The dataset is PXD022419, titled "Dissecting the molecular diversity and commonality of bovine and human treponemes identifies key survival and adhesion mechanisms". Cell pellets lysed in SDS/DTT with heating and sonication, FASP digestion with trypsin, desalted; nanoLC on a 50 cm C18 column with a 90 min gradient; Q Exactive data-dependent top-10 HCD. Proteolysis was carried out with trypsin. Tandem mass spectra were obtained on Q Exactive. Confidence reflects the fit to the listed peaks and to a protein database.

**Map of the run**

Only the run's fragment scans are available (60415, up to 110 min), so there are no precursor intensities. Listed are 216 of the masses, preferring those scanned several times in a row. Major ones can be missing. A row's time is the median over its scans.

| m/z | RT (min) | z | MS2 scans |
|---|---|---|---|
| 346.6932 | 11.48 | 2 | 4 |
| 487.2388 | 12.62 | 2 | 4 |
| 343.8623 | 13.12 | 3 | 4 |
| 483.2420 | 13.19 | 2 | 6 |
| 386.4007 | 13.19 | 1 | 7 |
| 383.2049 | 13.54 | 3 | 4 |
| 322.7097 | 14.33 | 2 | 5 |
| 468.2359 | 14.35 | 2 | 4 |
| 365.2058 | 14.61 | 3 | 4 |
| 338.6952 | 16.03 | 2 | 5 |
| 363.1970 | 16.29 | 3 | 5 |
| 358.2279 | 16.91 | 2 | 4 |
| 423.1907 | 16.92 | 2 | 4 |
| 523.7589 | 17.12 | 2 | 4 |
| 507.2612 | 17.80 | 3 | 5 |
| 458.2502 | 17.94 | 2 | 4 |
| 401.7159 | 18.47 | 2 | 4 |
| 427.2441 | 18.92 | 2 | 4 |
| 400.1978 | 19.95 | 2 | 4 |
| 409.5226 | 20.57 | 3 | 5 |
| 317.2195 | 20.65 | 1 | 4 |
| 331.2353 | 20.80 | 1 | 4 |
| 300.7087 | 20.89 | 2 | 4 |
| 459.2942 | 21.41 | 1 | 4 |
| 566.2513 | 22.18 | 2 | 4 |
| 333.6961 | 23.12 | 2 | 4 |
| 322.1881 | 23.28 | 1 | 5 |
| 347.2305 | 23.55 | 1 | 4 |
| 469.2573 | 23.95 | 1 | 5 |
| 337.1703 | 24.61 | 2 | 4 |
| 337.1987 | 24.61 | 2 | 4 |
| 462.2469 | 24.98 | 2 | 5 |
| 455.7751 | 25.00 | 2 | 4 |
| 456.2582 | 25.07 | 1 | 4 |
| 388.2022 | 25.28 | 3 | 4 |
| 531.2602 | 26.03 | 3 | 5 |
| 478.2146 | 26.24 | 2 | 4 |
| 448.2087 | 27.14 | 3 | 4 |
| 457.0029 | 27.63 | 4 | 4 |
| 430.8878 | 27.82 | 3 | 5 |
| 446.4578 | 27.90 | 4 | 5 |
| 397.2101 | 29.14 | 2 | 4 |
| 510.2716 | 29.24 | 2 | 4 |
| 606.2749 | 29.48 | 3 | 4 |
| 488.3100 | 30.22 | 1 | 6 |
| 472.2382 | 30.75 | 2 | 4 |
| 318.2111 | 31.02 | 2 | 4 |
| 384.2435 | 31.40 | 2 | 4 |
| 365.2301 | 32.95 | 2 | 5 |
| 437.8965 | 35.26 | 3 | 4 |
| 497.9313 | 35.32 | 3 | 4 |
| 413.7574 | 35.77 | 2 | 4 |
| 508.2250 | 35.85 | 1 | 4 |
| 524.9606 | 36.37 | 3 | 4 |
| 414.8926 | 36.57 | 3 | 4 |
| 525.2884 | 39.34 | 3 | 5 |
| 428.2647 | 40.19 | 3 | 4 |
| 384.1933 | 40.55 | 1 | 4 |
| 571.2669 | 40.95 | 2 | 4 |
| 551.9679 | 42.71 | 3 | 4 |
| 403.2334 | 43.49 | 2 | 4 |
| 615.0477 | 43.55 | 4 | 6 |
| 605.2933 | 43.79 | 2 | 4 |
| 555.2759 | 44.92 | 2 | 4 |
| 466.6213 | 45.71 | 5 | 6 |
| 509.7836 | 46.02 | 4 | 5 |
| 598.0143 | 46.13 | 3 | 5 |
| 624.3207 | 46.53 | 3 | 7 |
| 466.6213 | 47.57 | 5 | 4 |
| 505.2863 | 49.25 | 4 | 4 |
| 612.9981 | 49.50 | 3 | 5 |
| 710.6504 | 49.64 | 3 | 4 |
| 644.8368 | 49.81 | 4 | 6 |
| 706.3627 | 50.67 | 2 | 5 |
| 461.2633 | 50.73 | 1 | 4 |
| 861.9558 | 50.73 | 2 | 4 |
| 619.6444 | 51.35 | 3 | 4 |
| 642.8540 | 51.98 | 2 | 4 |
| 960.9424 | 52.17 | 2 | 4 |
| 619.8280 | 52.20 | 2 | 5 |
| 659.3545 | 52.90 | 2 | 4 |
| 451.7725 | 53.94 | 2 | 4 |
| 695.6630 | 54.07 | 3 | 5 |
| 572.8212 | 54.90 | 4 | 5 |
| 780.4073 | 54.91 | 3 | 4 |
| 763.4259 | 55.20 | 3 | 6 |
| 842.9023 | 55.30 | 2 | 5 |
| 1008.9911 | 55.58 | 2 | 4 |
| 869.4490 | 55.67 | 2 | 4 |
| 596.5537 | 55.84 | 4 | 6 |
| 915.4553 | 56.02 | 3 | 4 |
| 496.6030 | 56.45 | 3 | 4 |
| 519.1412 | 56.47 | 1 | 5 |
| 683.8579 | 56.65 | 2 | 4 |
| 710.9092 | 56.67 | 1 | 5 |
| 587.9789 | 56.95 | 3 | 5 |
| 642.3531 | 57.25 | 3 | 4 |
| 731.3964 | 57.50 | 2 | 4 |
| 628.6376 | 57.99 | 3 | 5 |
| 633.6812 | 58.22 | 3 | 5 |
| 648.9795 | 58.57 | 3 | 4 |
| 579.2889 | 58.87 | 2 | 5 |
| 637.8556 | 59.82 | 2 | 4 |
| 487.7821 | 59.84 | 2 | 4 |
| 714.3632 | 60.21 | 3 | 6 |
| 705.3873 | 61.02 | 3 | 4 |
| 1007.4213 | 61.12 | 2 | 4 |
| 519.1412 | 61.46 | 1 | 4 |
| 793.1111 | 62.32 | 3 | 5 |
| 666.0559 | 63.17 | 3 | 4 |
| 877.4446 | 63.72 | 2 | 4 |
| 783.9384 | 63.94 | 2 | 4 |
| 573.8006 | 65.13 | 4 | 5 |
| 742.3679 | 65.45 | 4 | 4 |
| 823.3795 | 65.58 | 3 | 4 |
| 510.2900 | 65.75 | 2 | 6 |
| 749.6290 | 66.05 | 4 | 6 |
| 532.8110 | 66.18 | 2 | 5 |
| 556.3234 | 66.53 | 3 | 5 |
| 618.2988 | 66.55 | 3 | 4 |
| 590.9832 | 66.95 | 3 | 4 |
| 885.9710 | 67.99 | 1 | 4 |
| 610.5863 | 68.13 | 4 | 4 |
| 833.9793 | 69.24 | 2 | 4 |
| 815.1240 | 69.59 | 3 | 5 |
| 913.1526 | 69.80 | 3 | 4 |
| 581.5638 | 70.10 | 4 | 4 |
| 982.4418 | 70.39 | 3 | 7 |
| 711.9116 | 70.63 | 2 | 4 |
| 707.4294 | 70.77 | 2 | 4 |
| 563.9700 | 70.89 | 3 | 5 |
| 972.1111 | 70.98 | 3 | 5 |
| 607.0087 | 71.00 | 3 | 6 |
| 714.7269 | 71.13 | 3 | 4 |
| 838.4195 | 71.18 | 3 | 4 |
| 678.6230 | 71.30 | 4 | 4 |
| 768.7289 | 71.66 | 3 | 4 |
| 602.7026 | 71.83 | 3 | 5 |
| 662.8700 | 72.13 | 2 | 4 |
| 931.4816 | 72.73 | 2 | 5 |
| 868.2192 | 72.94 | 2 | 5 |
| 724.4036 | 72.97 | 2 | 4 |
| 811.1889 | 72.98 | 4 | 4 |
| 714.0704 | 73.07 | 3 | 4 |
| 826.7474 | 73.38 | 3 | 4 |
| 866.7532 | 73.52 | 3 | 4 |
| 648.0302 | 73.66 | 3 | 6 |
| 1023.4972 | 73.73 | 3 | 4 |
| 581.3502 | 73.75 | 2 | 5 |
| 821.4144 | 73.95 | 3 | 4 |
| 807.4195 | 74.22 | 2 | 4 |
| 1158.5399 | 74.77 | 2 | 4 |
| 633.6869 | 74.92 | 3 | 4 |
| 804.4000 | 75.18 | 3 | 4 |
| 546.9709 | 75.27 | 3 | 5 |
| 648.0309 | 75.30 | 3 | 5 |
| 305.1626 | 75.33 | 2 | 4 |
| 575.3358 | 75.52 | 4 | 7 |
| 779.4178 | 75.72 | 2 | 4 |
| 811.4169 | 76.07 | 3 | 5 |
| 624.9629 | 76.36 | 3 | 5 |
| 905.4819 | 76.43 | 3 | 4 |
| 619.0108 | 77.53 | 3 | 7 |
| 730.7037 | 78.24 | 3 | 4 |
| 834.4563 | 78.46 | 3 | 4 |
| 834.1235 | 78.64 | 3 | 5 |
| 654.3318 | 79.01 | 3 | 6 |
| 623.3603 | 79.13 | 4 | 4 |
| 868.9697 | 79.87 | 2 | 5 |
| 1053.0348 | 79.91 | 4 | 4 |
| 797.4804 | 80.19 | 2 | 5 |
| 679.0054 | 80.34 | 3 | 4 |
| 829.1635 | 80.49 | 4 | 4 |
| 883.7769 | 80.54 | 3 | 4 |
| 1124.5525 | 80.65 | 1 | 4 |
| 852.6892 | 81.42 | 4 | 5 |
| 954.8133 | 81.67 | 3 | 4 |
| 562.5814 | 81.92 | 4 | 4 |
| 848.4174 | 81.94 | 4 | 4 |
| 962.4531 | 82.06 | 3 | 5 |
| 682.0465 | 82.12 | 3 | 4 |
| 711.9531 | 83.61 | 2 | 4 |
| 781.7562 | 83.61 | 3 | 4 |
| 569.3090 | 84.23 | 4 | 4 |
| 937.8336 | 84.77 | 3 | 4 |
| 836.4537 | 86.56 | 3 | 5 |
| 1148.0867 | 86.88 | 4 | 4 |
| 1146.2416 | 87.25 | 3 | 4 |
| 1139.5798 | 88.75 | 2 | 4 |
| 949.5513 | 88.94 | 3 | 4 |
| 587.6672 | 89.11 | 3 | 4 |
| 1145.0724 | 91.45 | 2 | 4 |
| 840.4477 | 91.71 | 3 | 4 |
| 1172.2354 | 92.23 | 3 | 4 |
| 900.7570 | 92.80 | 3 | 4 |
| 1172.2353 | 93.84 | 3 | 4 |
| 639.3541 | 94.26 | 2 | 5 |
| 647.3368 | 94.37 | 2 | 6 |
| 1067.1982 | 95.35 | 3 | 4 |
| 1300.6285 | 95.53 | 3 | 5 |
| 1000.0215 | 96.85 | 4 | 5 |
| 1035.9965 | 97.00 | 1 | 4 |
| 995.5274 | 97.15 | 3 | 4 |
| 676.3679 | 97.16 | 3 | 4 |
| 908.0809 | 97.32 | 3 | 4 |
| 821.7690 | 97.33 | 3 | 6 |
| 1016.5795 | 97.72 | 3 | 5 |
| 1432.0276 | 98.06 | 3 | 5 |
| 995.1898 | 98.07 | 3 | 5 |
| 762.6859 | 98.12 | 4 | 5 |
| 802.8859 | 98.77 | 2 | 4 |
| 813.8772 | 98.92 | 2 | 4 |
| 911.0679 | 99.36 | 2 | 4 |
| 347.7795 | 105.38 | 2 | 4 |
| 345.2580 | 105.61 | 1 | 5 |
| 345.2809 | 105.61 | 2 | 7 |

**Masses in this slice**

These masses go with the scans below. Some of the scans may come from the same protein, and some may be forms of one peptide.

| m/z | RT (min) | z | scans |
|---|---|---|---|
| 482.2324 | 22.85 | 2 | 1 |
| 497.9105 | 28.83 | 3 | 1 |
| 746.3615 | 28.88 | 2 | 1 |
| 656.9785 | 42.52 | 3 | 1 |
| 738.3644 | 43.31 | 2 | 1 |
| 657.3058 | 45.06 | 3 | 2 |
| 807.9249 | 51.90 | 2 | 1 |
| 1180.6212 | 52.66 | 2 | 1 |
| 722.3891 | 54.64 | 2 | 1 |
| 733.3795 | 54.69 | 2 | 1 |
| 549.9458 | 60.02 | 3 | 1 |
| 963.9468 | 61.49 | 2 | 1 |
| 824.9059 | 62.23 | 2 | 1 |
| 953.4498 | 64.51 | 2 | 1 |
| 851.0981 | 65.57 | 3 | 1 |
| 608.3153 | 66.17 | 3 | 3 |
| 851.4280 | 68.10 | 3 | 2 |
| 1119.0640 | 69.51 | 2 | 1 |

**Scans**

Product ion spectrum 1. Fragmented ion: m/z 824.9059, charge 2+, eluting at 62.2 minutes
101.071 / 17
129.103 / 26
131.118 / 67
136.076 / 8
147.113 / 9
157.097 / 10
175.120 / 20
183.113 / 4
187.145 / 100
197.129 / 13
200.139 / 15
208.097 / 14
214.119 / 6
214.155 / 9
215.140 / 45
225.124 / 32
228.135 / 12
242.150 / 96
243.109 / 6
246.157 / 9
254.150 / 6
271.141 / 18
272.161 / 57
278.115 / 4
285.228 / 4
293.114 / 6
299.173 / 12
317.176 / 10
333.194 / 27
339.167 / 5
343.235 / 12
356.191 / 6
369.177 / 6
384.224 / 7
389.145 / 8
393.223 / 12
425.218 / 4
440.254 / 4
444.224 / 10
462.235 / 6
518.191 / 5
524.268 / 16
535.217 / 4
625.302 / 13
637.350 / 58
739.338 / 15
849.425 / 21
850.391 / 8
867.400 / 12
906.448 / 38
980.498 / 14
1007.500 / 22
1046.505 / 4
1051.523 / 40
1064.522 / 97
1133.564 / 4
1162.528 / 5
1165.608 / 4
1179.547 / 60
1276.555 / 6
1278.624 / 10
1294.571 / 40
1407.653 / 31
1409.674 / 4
Ions assigned: Q immonium = 101.071 | y1 = 175.120 | a2 = 214.155 | b2-NH3 = 225.124 | b2 = 242.150 | y2 = 246.157 | y3 = 393.223 | y7++ = 425.218 | y4 = 524.268 | y5 = 637.350 | y7 = 849.425 | y8 = 906.448 | y9 = 1007.500 | y10-H2O = 1046.505 | y10 = 1064.522 | y11-NH3 = 1162.528 | y11 = 1179.547 | y12-H2O = 1276.555 | y12 = 1294.571 | y13 = 1407.653
First choice: LQLDN[Deamidated]GTGPDLMFAR - 99%
Source protein: Probable sugar-binding periplasmic protein (FUT82_15225, A0A0B7GUY2, Treponema phagedenis)

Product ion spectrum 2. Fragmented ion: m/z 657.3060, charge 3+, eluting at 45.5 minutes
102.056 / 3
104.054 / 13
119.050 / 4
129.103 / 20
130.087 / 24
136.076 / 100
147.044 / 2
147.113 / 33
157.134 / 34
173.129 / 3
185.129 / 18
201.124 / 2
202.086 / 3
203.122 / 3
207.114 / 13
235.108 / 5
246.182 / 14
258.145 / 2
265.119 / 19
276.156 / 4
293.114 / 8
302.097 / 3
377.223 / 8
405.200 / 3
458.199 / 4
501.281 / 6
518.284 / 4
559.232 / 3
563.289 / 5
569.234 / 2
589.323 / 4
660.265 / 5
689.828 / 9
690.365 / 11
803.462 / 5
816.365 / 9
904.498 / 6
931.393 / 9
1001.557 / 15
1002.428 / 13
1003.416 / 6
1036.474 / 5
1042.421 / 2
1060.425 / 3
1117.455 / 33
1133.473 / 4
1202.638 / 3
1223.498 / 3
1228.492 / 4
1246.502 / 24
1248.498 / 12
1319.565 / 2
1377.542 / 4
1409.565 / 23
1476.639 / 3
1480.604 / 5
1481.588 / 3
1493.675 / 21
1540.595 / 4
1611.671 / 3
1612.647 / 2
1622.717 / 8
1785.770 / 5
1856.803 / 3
Ions assigned: E immonium = 102.056 | M immonium = 104.054 | y1-H2O = 129.103 | y1-NH3 = 130.087 | Y immonium = 136.076 | y1 = 147.113 | a2 = 157.134 | b2 = 185.129 | internal AY-CO = 207.114 | internal AY = 235.108 | y2 = 246.182 | internal YE-CO = 265.119 | internal YE = 293.114 | internal EN[Deamidated]G = 302.097 | y3 = 377.223 | internal N[Deamidated]GER = 458.199 | y5 = 563.289 | internal PFNDAD = 660.265 | y12++ = 689.828 | y9 = 1036.474 | y13-NH3 = 1476.639 | y13 = 1493.675 | y14 = 1622.717 | y15 = 1785.770 | y16 = 1856.803
First choice: LAYEN[Deamidated]GERPFNDADMVK - 99%
Source protein: Probable sugar-binding periplasmic protein (FUT82_15225, A0A0B7GUY2, Treponema phagedenis)

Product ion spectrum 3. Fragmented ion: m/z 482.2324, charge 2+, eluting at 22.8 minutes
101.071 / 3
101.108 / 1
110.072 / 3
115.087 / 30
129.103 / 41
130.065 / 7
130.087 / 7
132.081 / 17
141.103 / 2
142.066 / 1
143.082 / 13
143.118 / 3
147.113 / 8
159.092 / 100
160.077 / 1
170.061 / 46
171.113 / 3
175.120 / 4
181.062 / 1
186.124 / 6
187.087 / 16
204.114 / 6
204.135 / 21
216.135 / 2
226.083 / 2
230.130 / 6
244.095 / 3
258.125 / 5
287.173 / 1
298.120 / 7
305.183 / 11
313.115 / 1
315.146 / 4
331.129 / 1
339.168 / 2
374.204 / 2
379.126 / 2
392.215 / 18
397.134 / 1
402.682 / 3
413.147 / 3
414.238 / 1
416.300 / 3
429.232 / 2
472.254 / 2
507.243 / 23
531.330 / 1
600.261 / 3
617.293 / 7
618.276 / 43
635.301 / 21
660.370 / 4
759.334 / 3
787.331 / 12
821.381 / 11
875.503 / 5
Ions assigned: Q immonium = 101.071 | K immonium = 101.108 | a2 = 115.087 | y1-H2O = 129.103 | y1-NH3 = 130.087 | b2 = 143.082 | y1 = 147.113 | W immonium = 159.092 | y2-H2O = 186.124 | y2 = 204.135 | internal AW-CO = 230.130 | internal QD = 244.095 | internal AW = 258.125 | y3-H2O = 287.173 | y3 = 305.183 | internal WQ = 315.146 | y4-H2O = 374.204 | y4 = 392.215 | y7-NH3++ = 402.682 | y5 = 507.243 | y6-H2O = 617.293 | y6-NH3 = 618.276 | y6 = 635.301 | y7 = 821.381
First choice: AAWQDSTGK - 99%
Source protein: Probable sugar-binding periplasmic protein (FUT82_15225, A0A0B7GUY2, Treponema phagedenis)

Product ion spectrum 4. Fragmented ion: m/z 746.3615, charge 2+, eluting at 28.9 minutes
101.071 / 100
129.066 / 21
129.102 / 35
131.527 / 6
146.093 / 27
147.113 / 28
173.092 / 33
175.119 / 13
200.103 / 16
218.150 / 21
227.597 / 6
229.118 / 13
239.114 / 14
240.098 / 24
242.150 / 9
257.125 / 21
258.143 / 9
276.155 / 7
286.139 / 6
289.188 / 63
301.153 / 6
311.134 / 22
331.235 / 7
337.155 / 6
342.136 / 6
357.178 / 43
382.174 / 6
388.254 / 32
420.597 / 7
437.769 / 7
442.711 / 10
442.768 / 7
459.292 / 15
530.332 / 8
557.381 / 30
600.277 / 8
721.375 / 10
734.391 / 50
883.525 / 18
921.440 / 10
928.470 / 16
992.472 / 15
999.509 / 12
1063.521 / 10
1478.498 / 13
Ions assigned: Q immonium = 101.071 | y1-H2O = 129.102 | y1 = 147.113 | b2 = 173.092 | internal AAG = 200.103 | y2 = 218.150 | internal AGL = 242.150 | b3 = 301.153 | y3 = 331.235 | y4 = 388.254 | y5 = 459.292 | y6 = 530.332 | y9 = 921.440 | y10-CH4SO = 928.470 | y10 = 992.472 | y11-CH4SO = 999.509 | y11 = 1063.521
First choice: TAQQAADEM[Oxidation]AAGLAK - 99%
Source protein: Probable sugar-binding periplasmic protein (FUT82_15225, A0A0B7GUY2, Treponema phagedenis)

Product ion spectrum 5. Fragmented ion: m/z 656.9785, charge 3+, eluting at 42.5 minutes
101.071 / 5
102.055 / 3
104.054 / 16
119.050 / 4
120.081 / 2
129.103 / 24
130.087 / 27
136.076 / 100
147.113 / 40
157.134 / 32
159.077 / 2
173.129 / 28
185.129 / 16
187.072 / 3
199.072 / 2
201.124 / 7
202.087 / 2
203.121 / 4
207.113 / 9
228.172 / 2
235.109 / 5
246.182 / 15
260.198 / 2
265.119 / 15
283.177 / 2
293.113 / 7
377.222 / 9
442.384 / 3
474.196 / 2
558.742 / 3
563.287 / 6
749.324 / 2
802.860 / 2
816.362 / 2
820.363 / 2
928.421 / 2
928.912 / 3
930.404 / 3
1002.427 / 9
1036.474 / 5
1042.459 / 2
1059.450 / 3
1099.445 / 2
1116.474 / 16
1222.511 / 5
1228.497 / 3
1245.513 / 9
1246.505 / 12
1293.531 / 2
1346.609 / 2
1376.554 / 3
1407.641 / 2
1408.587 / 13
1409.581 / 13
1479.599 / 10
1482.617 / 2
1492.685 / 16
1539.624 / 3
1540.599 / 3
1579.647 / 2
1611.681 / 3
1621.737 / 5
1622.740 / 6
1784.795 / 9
Relative to scan 2, this peptide measures about 0.98 Da lighter. The peaks in common include scan 2's b2, y1, y2, y3, y5 and y9. Shifted by that mass: that scan's y13 to 1492.685, y14 to 1621.737, y15 to 1784.795.
Ions assigned: E immonium = 102.055 | M immonium = 104.054 | F immonium = 120.081 | y1-H2O = 129.103 | y1-NH3 = 130.087 | Y immonium = 136.076 | y1 = 147.113 | a2 = 157.134 | internal GE-CO = 159.077 | b2 = 185.129 | internal GE = 187.072 | internal AY-CO = 207.113 | y2-H2O = 228.172 | internal AY = 235.109 | y2 = 246.182 | internal YE-CO = 265.119 | internal YE = 293.113 | y3 = 377.222 | internal PFND = 474.196 | y5 = 563.287 | y14-NH3++ = 802.860 | y16++ = 928.421 | y9 = 1036.474 | y13 = 1492.685 | y14 = 1621.737 | y14 isotope = 1622.740 | y15 = 1784.795
First choice: LAYENGERPFNDADMVK - 99%
Source protein: Probable sugar-binding periplasmic protein (FUT82_15225, A0A0B7GUY2, Treponema phagedenis)

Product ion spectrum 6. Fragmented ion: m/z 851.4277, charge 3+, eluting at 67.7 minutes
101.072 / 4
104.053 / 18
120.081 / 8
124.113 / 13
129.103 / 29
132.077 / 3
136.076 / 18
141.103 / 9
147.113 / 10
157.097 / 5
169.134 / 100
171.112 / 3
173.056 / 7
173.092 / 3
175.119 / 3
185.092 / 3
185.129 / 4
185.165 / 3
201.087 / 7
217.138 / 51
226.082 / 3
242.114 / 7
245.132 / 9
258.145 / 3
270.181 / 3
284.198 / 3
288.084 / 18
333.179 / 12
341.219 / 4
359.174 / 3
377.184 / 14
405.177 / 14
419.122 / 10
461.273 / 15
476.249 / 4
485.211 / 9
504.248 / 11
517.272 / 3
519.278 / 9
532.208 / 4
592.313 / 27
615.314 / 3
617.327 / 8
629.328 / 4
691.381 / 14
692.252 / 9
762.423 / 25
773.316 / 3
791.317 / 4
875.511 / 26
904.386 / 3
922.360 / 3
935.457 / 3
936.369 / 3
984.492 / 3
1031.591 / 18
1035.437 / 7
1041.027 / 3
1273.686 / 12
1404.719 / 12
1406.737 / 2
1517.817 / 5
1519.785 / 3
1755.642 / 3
Ions assigned: Q immonium = 101.072 | M immonium = 104.053 | y1-H2O = 129.103 | Y immonium = 136.076 | y1 = 147.113 | internal GV = 157.097 | internal AV = 171.112 | internal N[Deamidated]G = 173.056 | internal PS = 185.092 | internal IA = 185.129 | a2 = 217.138 | internal PSG = 242.114 | b2 = 245.132 | y2-H2O = 258.145 | internal GVI = 270.181 | internal VIA = 284.198 | internal N[Deamidated]GD = 288.084 | y3 = 333.179 | internal GVIA = 341.219 | internal LMN = 359.174 | internal PSGY = 405.177 | internal MN[Deamidated]GD = 419.122 | y4 = 461.273 | internal PSGYV = 504.248 | b5 = 532.208 | y5 = 592.313 | internal PSGYVL = 617.327 | y6 = 691.381 | y7 = 762.423 | b8 = 773.316 | y8 = 875.511 | b9 = 936.369 | y10 = 1031.591 | b10 = 1035.437 | y12 = 1273.686 | y13 = 1404.719 | y14 = 1517.817
First choice: LMN[Deamidated]GDPSGYVLMNQGVIAVMKGEK - 75%
Source protein: Probable sugar-binding periplasmic protein (FUT82_15225, A0A0B7GUY2, Treponema phagedenis), if the peptide is right

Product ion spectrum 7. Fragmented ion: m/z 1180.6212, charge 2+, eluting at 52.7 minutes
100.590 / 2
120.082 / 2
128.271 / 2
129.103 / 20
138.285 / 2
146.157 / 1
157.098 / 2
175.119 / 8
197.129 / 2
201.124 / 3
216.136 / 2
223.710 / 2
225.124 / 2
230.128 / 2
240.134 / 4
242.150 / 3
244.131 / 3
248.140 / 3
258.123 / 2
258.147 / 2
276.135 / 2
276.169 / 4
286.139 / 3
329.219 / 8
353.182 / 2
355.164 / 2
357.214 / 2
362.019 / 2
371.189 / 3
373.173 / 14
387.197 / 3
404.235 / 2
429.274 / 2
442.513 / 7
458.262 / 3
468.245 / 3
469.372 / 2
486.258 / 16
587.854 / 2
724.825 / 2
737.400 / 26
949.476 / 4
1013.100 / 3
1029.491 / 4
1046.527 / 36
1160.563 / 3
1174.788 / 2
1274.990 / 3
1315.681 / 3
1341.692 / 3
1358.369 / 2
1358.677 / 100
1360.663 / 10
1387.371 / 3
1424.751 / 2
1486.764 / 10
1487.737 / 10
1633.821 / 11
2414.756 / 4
Ions assigned: F immonium = 120.082 | internal GV-CO = 129.103 | internal GV = 157.098 | y1 = 175.119 | b2 = 201.124 | b3-H2O = 240.134 | internal IQ = 242.150 | internal SGV = 244.131 | internal QF-CO = 248.140 | b3 = 258.147 | internal QF = 276.135 | internal FK = 276.169 | internal GVE = 286.139 | a4 = 329.219 | b4 = 357.214 | internal SGVE = 373.173 | a5 = 458.262 | b5-H2O = 468.245 | b5 = 486.258 | y6 = 737.400 | y8 = 949.476 | y9-NH3 = 1029.491 | y9 = 1046.527 | y10 = 1160.563 | y12 = 1358.677 | y13 = 1486.764 | y14 = 1633.821
First choice: ISGVEIQFKPTNPPDYNATLR - 99%
Source protein: Probable sugar-binding periplasmic protein (FUT82_15225, A0A0B7GUY2, Treponema phagedenis)

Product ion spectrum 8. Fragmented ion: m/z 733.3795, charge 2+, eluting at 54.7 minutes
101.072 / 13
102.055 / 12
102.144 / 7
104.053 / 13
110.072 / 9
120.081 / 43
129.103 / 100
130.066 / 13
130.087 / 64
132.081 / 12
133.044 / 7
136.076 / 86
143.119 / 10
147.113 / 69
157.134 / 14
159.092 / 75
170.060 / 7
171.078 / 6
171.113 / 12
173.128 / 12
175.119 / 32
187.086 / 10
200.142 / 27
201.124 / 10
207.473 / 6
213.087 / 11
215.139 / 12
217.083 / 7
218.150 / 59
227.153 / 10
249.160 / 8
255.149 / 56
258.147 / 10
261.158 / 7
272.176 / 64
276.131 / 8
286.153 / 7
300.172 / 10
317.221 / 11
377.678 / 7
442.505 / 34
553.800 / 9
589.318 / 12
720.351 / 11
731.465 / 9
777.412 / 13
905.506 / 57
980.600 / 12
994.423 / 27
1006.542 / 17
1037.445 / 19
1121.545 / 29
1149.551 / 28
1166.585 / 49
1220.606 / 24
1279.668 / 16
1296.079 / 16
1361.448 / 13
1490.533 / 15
Ions assigned: y1-H2O = 129.103 | y1-NH3 = 130.087 | C(cam) immonium = 133.044 | y1 = 147.113 | W immonium = 159.092 | y2-H2O = 200.142 | y2-NH3 = 201.124 | y2 = 218.150 | a2 = 272.176 | b2 = 300.172 | y3 = 317.221 | y9 = 905.506 | a10 = 1121.545 | b10 = 1149.551 | y11 = 1166.585 | y12 = 1279.668
First choice: WLC[Carbamidomethyl]TPEGVAIVAK plus a sodium ion in place of a proton (+21.982 Da), site not determined - 90%
Source protein: Probable sugar-binding periplasmic protein (FUT82_15225, A0A0B7GUY2, Treponema phagedenis)

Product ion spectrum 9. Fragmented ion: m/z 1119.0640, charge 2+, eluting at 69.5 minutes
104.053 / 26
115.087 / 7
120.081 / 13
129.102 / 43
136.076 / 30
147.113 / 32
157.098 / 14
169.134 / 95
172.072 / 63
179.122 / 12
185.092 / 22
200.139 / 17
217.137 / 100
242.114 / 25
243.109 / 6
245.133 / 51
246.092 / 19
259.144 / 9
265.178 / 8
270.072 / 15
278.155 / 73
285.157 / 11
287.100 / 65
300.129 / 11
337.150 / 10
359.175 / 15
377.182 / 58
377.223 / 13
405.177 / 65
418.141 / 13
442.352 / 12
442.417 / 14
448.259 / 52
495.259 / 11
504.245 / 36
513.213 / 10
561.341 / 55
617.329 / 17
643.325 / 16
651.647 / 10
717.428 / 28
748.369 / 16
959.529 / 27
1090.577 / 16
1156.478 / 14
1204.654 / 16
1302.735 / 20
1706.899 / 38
Ions assigned: M immonium = 104.053 | y1-H2O = 129.102 | Y immonium = 136.076 | y1 = 147.113 | internal GV = 157.098 | internal NG = 172.072 | internal PS = 185.092 | a2 = 217.137 | internal PSG = 242.114 | internal NQ = 243.109 | b2 = 245.133 | internal MN = 246.092 | y2 = 278.155 | internal QGV = 285.157 | internal NGD = 287.100 | internal NQG = 300.129 | b3 = 359.175 | y3 = 377.223 | internal PSGY = 405.177 | internal MNGD = 418.141 | y4 = 448.259 | internal PSGYV = 504.245 | b5-H2O = 513.213 | y5 = 561.341 | internal PSGYVL = 617.329 | y7 = 717.428 | y9 = 959.529 | y10 = 1090.577 | y12 = 1302.735 | y16 = 1706.899
First choice: LMNGDPSGYVLMNQGVIAVMK - 99%
Source protein: Probable sugar-binding periplasmic protein (FUT82_15225, A0A0B7GUY2, Treponema phagedenis)

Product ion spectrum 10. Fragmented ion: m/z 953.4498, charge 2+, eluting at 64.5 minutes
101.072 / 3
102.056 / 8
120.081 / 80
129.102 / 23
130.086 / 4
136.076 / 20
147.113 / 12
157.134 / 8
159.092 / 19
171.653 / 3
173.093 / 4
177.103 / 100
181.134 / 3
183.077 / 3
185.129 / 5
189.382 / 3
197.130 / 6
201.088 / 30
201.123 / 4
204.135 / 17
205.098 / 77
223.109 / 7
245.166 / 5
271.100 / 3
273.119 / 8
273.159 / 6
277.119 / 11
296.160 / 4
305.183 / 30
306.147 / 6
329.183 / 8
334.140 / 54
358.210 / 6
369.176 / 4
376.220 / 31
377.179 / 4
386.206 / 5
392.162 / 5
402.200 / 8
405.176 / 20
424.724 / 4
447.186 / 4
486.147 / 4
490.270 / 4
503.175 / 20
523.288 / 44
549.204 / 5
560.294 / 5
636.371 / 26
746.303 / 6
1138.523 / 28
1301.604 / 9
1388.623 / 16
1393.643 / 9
Ions assigned: E immonium = 102.056 | F immonium = 120.081 | y1-H2O = 129.102 | y1-NH3 = 130.086 | Y immonium = 136.076 | y1 = 147.113 | internal AL-CO = 157.134 | internal AT = 173.093 | a2 = 177.103 | internal EA-H2O = 183.077 | internal AL = 185.129 | internal EA = 201.088 | internal LS = 201.123 | y2 = 204.135 | b2 = 205.098 | internal SNA = 273.119 | internal FE = 277.119 | y3 = 305.183 | a3 = 306.147 | b3 = 334.140 | y4-H2O = 358.210 | y4 = 376.220 | internal SNAL = 386.206 | b4 = 405.176 | y5 = 523.288 | y6 = 636.371 | y12 = 1301.604 | y13 = 1388.623
First choice: GFEALSYN[Deamidated]DSNALFATGK - 60% / GFEALSYNDSN[Deamidated]ALFATGK - 35%
Source protein: Probable sugar-binding periplasmic protein (FUT82_15225, A0A0B7GUY2, Treponema phagedenis)

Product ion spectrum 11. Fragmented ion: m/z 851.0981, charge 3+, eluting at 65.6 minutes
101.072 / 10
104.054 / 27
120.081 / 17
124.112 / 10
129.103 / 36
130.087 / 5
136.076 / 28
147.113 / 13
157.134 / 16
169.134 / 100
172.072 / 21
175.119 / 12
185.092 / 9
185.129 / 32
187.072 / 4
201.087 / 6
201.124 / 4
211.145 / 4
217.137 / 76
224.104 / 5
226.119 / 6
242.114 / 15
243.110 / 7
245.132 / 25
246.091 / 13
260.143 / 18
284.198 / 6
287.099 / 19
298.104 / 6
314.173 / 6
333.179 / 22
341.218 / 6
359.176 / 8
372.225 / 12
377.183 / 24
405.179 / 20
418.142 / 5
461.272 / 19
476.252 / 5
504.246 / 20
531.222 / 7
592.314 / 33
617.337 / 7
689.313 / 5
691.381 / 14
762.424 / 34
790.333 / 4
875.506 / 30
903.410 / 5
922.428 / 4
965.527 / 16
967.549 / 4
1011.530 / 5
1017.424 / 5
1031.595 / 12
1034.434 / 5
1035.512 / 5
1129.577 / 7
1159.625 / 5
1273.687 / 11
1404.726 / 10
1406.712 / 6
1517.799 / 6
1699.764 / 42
Against scan 9, the neutral mass is about 314.16 Da heavier. Recurring here: that scan's b2, b3 and y1. Moved by the same mass: that scan's y2 to 592.314 (y5 here), y3 to 691.381 (y6 here), y4 to 762.424 (y7 here), y5 to 875.506 (y8 here), y7 to 1031.595 (y10 here).
Ions assigned: Q immonium = 101.072 | M immonium = 104.054 | y1-H2O = 129.103 | y1-NH3 = 130.087 | Y immonium = 136.076 | y1 = 147.113 | internal IA-CO = 157.134 | internal NG = 172.072 | internal PS = 185.092 | internal IA = 185.129 | internal GE = 187.072 | a2 = 217.137 | internal PSG-H2O = 224.104 | internal PSG = 242.114 | internal NQ = 243.110 | b2 = 245.132 | internal MN = 246.091 | internal MK = 260.143 | internal VIA = 284.198 | internal NGD = 287.099 | y3 = 333.179 | internal GVIA = 341.218 | b3 = 359.176 | internal PSGY = 405.179 | internal MNGD = 418.142 | y4 = 461.272 | internal PSGYV = 504.246 | b5 = 531.222 | y5 = 592.314 | y6 = 691.381 | y7 = 762.424 | y8 = 875.506 | b10-NH3 = 1017.424 | y10 = 1031.595 | b22-H2O++ = 1129.577 | y12 = 1273.687 | y13 = 1404.726 | y14 = 1517.799
First choice: LMNGDPSGYVLMNQGVIAVMKGEK - 99%
Source protein: Probable sugar-binding periplasmic protein (FUT82_15225, A0A0B7GUY2, Treponema phagedenis)

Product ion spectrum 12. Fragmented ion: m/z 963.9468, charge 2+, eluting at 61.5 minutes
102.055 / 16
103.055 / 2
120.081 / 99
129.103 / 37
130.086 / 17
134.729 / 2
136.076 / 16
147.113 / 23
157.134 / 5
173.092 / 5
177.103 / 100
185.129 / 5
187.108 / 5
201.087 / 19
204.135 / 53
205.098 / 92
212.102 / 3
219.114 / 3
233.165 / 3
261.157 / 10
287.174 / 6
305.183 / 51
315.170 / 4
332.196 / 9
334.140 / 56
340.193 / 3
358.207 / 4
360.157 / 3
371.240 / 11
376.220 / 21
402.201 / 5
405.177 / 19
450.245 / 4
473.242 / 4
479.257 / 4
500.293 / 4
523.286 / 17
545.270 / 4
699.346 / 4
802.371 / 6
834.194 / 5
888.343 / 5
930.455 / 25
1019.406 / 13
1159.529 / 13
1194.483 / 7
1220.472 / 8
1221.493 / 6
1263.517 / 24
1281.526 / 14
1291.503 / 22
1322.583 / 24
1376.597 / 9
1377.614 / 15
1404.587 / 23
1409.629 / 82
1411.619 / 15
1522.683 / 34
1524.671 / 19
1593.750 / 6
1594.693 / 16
Ions assigned: E immonium = 102.055 | F immonium = 120.081 | y1-H2O = 129.103 | y1-NH3 = 130.086 | Y immonium = 136.076 | y1 = 147.113 | internal AL-CO = 157.134 | internal AT = 173.092 | a2 = 177.103 | internal AL = 185.129 | y2-NH3 = 187.108 | internal EA = 201.087 | y2 = 204.135 | b2 = 205.098 | internal FA = 219.114 | internal LF-CO = 233.165 | internal LF = 261.157 | y3-H2O = 287.174 | y3 = 305.183 | internal ALF = 332.196 | b3 = 334.140 | y4-H2O = 358.207 | y4 = 376.220 | b4 = 405.177 | y5 = 523.286 | b9 = 1019.406 | y11 = 1159.529 | b11 = 1220.472 | a12 = 1263.517 | b12 = 1291.503 | y12 = 1322.583 | b13 = 1404.587 | y13 = 1409.629 | y15 = 1593.750
First choice: GFEALSYNDSNALFATGK, carrying a sodium ion in place of a proton (+21.982 Da) at an undetermined site - 90%
Source protein: Probable sugar-binding periplasmic protein (FUT82_15225, A0A0B7GUY2, Treponema phagedenis)

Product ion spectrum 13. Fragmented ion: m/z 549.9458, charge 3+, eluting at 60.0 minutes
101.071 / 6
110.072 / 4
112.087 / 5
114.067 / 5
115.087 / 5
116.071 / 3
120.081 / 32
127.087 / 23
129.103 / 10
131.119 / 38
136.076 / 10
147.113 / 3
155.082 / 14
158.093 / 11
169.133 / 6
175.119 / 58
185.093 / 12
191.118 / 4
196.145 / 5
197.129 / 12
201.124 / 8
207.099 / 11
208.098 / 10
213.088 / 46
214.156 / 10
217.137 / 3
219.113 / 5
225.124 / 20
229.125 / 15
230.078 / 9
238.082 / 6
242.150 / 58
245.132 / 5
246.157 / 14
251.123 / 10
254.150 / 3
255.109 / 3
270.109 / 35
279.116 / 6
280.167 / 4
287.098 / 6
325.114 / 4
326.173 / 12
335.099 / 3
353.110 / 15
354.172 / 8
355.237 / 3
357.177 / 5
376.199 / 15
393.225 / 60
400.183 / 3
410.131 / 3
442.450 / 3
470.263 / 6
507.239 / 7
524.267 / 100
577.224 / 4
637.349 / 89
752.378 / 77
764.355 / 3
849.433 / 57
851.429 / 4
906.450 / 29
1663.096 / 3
Compared with scan 1, the neutral mass is about 0.98 Da lighter. Recurring here: that scan's b2, y1, y2, y3, y4, y5, y7 and y8.
Ions assigned: Q immonium = 101.071 | R-NH3 immonium = 112.087 | F immonium = 120.081 | internal GP-CO = 127.087 | internal GP = 155.082 | y1-NH3 = 158.093 | y1 = 175.119 | internal PD-CO = 185.093 | internal FA-CO = 191.118 | internal PD = 213.088 | a2 = 214.156 | internal LM-CO = 217.137 | internal FA = 219.113 | b2-NH3 = 225.124 | internal DN = 230.078 | b2 = 242.150 | internal LM = 245.132 | y2 = 246.157 | internal MF-CO = 251.123 | internal GPD = 270.109 | internal MF = 279.116 | internal DNG = 287.098 | internal PDL = 326.173 | b3 = 355.237 | internal QLD = 357.177 | y3-NH3 = 376.199 | y3 = 393.225 | internal LDNG = 400.183 | b4 = 470.263 | y4-NH3 = 507.239 | y4 = 524.267 | y5 = 637.349 | y6 = 752.378 | y7 = 849.433 | y8 = 906.450
First choice: LQLDNGTGPDLMFAR - 99%
Source protein: Probable sugar-binding periplasmic protein (FUT82_15225, A0A0B7GUY2, Treponema phagedenis)

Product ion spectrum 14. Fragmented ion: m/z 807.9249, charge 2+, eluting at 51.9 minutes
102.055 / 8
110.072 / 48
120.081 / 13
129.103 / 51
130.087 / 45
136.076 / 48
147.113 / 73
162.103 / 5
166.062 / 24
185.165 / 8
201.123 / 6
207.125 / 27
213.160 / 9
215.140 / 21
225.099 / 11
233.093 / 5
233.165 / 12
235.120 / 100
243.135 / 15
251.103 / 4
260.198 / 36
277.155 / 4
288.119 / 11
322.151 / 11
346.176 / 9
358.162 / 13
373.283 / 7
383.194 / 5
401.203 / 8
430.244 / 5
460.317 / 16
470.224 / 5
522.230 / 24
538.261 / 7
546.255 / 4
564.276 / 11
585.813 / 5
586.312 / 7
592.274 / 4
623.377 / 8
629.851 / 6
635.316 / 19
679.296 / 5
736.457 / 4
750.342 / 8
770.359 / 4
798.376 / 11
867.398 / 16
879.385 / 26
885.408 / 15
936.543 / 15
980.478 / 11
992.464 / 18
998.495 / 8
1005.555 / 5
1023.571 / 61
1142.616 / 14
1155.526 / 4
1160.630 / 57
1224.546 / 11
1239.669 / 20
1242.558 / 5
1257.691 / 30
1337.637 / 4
Ions assigned: E immonium = 102.055 | H immonium = 110.072 | y1-H2O = 129.103 | y1-NH3 = 130.087 | Y immonium = 136.076 | y1 = 147.113 | internal SL = 201.123 | internal PH-CO = 207.125 | a2 = 215.140 | internal HS = 225.099 | internal YS-H2O = 233.093 | internal PH = 235.120 | b2 = 243.135 | internal YS = 251.103 | y2 = 260.198 | internal LY = 277.155 | internal SAE = 288.119 | internal PHS = 322.151 | b3 = 358.162 | y3 = 373.283 | internal SAEL = 401.203 | y4 = 460.317 | internal PHSAE = 522.230 | a5 = 564.276 | b5 = 592.274 | y5 = 623.377 | internal PHSAEL = 635.316 | b6 = 679.296 | y6 = 736.457 | b7 = 750.342 | b8 = 879.385 | y8 = 936.543 | b9 = 992.464 | y9-H2O = 1005.555 | y9 = 1023.571 | y10-H2O = 1142.616 | b10 = 1155.526 | y10 = 1160.630 | b11-H2O = 1224.546 | y11-H2O = 1239.669 | b11 = 1242.558 | y11 = 1257.691 | b12-H2O = 1337.637
First choice: IEDPHSAELYSLIK - 99%
Source protein: Probable sugar-binding periplasmic protein (FUT82_15225, A0A0B7GUY2, Treponema phagedenis)

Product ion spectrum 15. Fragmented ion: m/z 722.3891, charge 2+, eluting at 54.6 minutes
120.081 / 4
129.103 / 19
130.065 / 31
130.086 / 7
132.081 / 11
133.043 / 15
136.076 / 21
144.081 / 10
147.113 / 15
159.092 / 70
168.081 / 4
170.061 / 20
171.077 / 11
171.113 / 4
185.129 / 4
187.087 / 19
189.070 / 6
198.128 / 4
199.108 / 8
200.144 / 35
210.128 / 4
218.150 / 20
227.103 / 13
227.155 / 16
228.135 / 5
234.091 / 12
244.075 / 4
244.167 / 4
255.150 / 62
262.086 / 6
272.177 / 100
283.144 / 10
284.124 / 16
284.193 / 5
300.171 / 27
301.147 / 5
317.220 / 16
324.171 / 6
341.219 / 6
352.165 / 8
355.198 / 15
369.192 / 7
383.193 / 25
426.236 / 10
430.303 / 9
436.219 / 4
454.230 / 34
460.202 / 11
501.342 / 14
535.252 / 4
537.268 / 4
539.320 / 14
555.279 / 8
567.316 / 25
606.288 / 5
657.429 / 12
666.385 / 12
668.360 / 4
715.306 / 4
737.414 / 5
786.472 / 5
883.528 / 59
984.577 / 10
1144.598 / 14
Relative to scan 8, this peptide measures about 21.98 Da lighter. Recurring here: that scan's b2, y1, y2 and y3. Moved by the same mass: scan 8's y9 to 883.528, y11 to 1144.598.
Ions assigned: y1-H2O = 129.103 | y1-NH3 = 130.086 | C(cam) immonium = 133.043 | y1 = 147.113 | W immonium = 159.092 | y2 = 218.150 | internal GVA = 228.135 | a2 = 272.177 | internal PEG = 284.124 | b2 = 300.171 | y3 = 317.220 | internal GVAI = 341.219 | internal PEGV = 383.193 | y4 = 430.303 | internal PEGVA = 454.230 | b3 = 460.202 | y5 = 501.342 | internal PEGVAI = 567.316 | y7 = 657.429 | y8 = 786.472 | y9 = 883.528 | y10 = 984.577 | y11 = 1144.598
First choice: WLC[Carbamidomethyl]TPEGVAIVAK - 99%
Source protein: Probable sugar-binding periplasmic protein (FUT82_15225, A0A0B7GUY2, Treponema phagedenis)

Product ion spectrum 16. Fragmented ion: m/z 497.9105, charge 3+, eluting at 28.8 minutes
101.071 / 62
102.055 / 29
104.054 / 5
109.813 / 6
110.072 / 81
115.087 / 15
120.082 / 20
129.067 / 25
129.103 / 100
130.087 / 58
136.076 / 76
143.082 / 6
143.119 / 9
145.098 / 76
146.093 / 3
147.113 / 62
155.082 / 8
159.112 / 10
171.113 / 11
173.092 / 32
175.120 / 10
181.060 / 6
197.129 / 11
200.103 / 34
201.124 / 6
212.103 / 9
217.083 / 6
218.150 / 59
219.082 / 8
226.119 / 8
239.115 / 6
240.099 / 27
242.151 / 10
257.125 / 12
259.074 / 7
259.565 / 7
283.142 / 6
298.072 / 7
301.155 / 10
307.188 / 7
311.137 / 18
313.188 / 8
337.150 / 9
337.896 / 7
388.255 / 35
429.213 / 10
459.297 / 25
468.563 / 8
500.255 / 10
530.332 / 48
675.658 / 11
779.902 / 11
The same neutral mass as scan 4, at another charge and at about the same time. The peaks in common include that scan's b2, b3, y1, y2, y4, y5 and y6.
Ions assigned: Q immonium = 101.071 | E immonium = 102.055 | M immonium = 104.054 | y1-H2O = 129.103 | y1-NH3 = 130.087 | a2 = 145.098 | y1 = 147.113 | b2-H2O = 155.082 | b2 = 173.092 | internal AAG = 200.103 | y2-NH3 = 201.124 | y2 = 218.150 | internal AGL = 242.151 | b3-H2O = 283.142 | b3 = 301.155 | internal AAGL = 313.188 | y4 = 388.255 | b4 = 429.213 | y5 = 459.297 | b5 = 500.255 | y6 = 530.332
First choice: TAQQAADEM[Oxidation]AAGLAK - 99%
Source protein: Probable sugar-binding periplasmic protein (FUT82_15225, A0A0B7GUY2, Treponema phagedenis)

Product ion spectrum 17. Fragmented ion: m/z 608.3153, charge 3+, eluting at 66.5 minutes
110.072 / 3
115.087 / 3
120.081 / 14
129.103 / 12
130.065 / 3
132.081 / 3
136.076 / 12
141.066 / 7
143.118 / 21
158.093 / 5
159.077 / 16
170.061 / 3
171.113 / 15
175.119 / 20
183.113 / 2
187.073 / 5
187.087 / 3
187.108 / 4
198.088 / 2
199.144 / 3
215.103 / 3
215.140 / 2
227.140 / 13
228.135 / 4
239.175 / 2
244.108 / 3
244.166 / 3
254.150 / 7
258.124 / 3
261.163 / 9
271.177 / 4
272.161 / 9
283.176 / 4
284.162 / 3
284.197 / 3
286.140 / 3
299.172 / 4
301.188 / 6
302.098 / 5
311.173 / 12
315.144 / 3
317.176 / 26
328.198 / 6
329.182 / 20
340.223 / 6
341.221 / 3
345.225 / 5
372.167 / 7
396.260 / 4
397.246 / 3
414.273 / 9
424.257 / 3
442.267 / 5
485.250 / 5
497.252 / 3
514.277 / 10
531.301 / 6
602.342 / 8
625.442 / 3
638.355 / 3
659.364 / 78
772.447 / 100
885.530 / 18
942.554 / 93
Ions assigned: y1-H2O = 129.103 | Y immonium = 136.076 | a2 = 159.077 | b2 = 187.073 | y4++ = 284.162 | b3 = 302.098 | y7-NH3++ = 424.257 | y5 = 638.355
First choice: ADDVAAWETILAEYKK - 90%
Source protein: Probable sugar-binding periplasmic protein (FUT82_15225, A0A0B7GUY2, Treponema phagedenis)
Further peaks fit a co-eluting peptide: TGIGIIGAWGLR, 2+, precursor 607.36. Ions: y1 = 175.119 | b3 = 272.161 | b4 = 329.182 | y3 = 345.225 | b5 = 442.267 | y4 = 531.301 | y5 = 602.342 | y6 = 659.364 | y7 = 772.447 | y8 = 885.530 | y9 = 942.554

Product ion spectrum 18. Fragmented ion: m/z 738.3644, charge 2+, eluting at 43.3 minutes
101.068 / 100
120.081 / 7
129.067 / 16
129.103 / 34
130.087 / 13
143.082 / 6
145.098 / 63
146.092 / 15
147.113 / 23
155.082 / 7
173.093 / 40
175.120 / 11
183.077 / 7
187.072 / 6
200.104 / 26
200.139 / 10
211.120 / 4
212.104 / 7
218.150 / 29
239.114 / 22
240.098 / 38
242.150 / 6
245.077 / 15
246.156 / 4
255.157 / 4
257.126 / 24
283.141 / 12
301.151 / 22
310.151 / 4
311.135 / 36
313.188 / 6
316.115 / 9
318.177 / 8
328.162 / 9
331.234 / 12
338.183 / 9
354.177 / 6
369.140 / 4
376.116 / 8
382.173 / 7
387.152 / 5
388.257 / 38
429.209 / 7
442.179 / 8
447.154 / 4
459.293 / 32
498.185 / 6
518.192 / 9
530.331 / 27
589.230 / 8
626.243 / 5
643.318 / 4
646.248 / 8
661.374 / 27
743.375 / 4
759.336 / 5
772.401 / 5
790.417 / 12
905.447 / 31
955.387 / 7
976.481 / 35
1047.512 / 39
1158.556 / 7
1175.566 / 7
Relative to scan 4, the neutral mass is about 15.99 Da lighter. Recurring here: that scan's b2, b3, y1, y2, y3, y4, y5 and y6. Shifted by that mass: that scan's y9 to 905.447, y10 to 976.481, y11 to 1047.512.
Ions assigned: internal AG = 129.067 | y1-H2O = 129.103 | y1-NH3 = 130.087 | internal AA = 143.082 | a2 = 145.098 | y1 = 147.113 | b2-H2O = 155.082 | b2 = 173.093 | internal AD = 187.072 | internal AQ = 200.104 | y2-H2O = 200.139 | y2 = 218.150 | internal AGL = 242.150 | internal DE = 245.077 | internal QQ = 257.126 | b3-H2O = 283.141 | b3 = 301.151 | internal AAGL = 313.188 | internal ADE = 316.115 | internal AQQ = 328.162 | y3 = 331.234 | internal DEM = 376.116 | internal AADE = 387.152 | y4 = 388.257 | b4 = 429.209 | internal ADEM = 447.154 | y5 = 459.293 | y6 = 530.331 | y13-H2O++ = 643.318 | y7 = 661.374 | y8-H2O = 772.401 | y8 = 790.417 | y9 = 905.447 | y10 = 976.481 | y11 = 1047.512 | y12-NH3 = 1158.556 | y12 = 1175.566
First choice: TAQQAADEMAAGLAK - 99%
Source protein: Probable sugar-binding periplasmic protein (FUT82_15225, A0A0B7GUY2, Treponema phagedenis)

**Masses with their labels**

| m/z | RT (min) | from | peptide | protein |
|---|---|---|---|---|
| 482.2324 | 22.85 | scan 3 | AAWQDSTGK | Probable sugar-binding periplasmic protein (A0A0B7GUY2) |
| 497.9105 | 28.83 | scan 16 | TAQQAADEM[Oxidation]AAGLAK | Probable sugar-binding periplasmic protein (A0A0B7GUY2) |
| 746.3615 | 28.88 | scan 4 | TAQQAADEM[Oxidation]AAGLAK | Probable sugar-binding periplasmic protein (A0A0B7GUY2) |
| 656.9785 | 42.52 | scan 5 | LAYENGERPFNDADMVK | Probable sugar-binding periplasmic protein (A0A0B7GUY2) |
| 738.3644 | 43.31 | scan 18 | TAQQAADEMAAGLAK | Probable sugar-binding periplasmic protein (A0A0B7GUY2) |
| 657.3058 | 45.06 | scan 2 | LAYEN[Deamidated]GERPFNDADMVK | Probable sugar-binding periplasmic protein (A0A0B7GUY2) |
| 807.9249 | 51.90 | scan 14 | IEDPHSAELYSLIK | Probable sugar-binding periplasmic protein (A0A0B7GUY2) |
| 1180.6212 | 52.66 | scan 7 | ISGVEIQFKPTNPPDYNATLR | Probable sugar-binding periplasmic protein (A0A0B7GUY2) |
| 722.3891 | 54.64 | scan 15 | WLC[Carbamidomethyl]TPEGVAIVAK | Probable sugar-binding periplasmic protein (A0A0B7GUY2) |
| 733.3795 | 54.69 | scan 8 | WLC[Carbamidomethyl]TPEGVAIVAK with a sodium ion in place of a proton (+21.982 Da); the site is not settled | Probable sugar-binding periplasmic protein (A0A0B7GUY2) |
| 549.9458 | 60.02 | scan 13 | LQLDNGTGPDLMFAR | Probable sugar-binding periplasmic protein (A0A0B7GUY2) |
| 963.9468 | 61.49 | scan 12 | GFEALSYNDSNALFATGK plus a sodium ion in place of a proton (+21.982 Da), site not determined | Probable sugar-binding periplasmic protein (A0A0B7GUY2) |
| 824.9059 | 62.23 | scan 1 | LQLDN[Deamidated]GTGPDLMFAR | Probable sugar-binding periplasmic protein (A0A0B7GUY2) |
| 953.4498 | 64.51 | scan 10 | GFEALSYN[Deamidated]DSNALFATGK (site uncertain) | Probable sugar-binding periplasmic protein (A0A0B7GUY2) |
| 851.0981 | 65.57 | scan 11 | LMNGDPSGYVLMNQGVIAVMKGEK | Probable sugar-binding periplasmic protein (A0A0B7GUY2) |
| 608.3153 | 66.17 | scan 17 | ADDVAAWETILAEYKK | Probable sugar-binding periplasmic protein (A0A0B7GUY2) |
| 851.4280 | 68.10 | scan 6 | LMN[Deamidated]GDPSGYVLMNQGVIAVMKGEK (uncertain) | Probable sugar-binding periplasmic protein (A0A0B7GUY2), if the peptide is right |
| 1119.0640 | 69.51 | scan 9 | LMNGDPSGYVLMNQGVIAVMK | Probable sugar-binding periplasmic protein (A0A0B7GUY2) |

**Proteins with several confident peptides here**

- Scans 1, 2, 3, 4, 5, 7, 8, 9, 10, 11, 12, 13, 14, 15, 16, 17 and 18: 11 peptides of Probable sugar-binding periplasmic protein (FUT82_15225, A0A0B7GUY2, Treponema phagedenis). These scans cover residues 41-92, 125-133, 213-229, 244-261, 323-335, 351-364 and 377-415 of its 421 residues. Scan 6 may belong here too.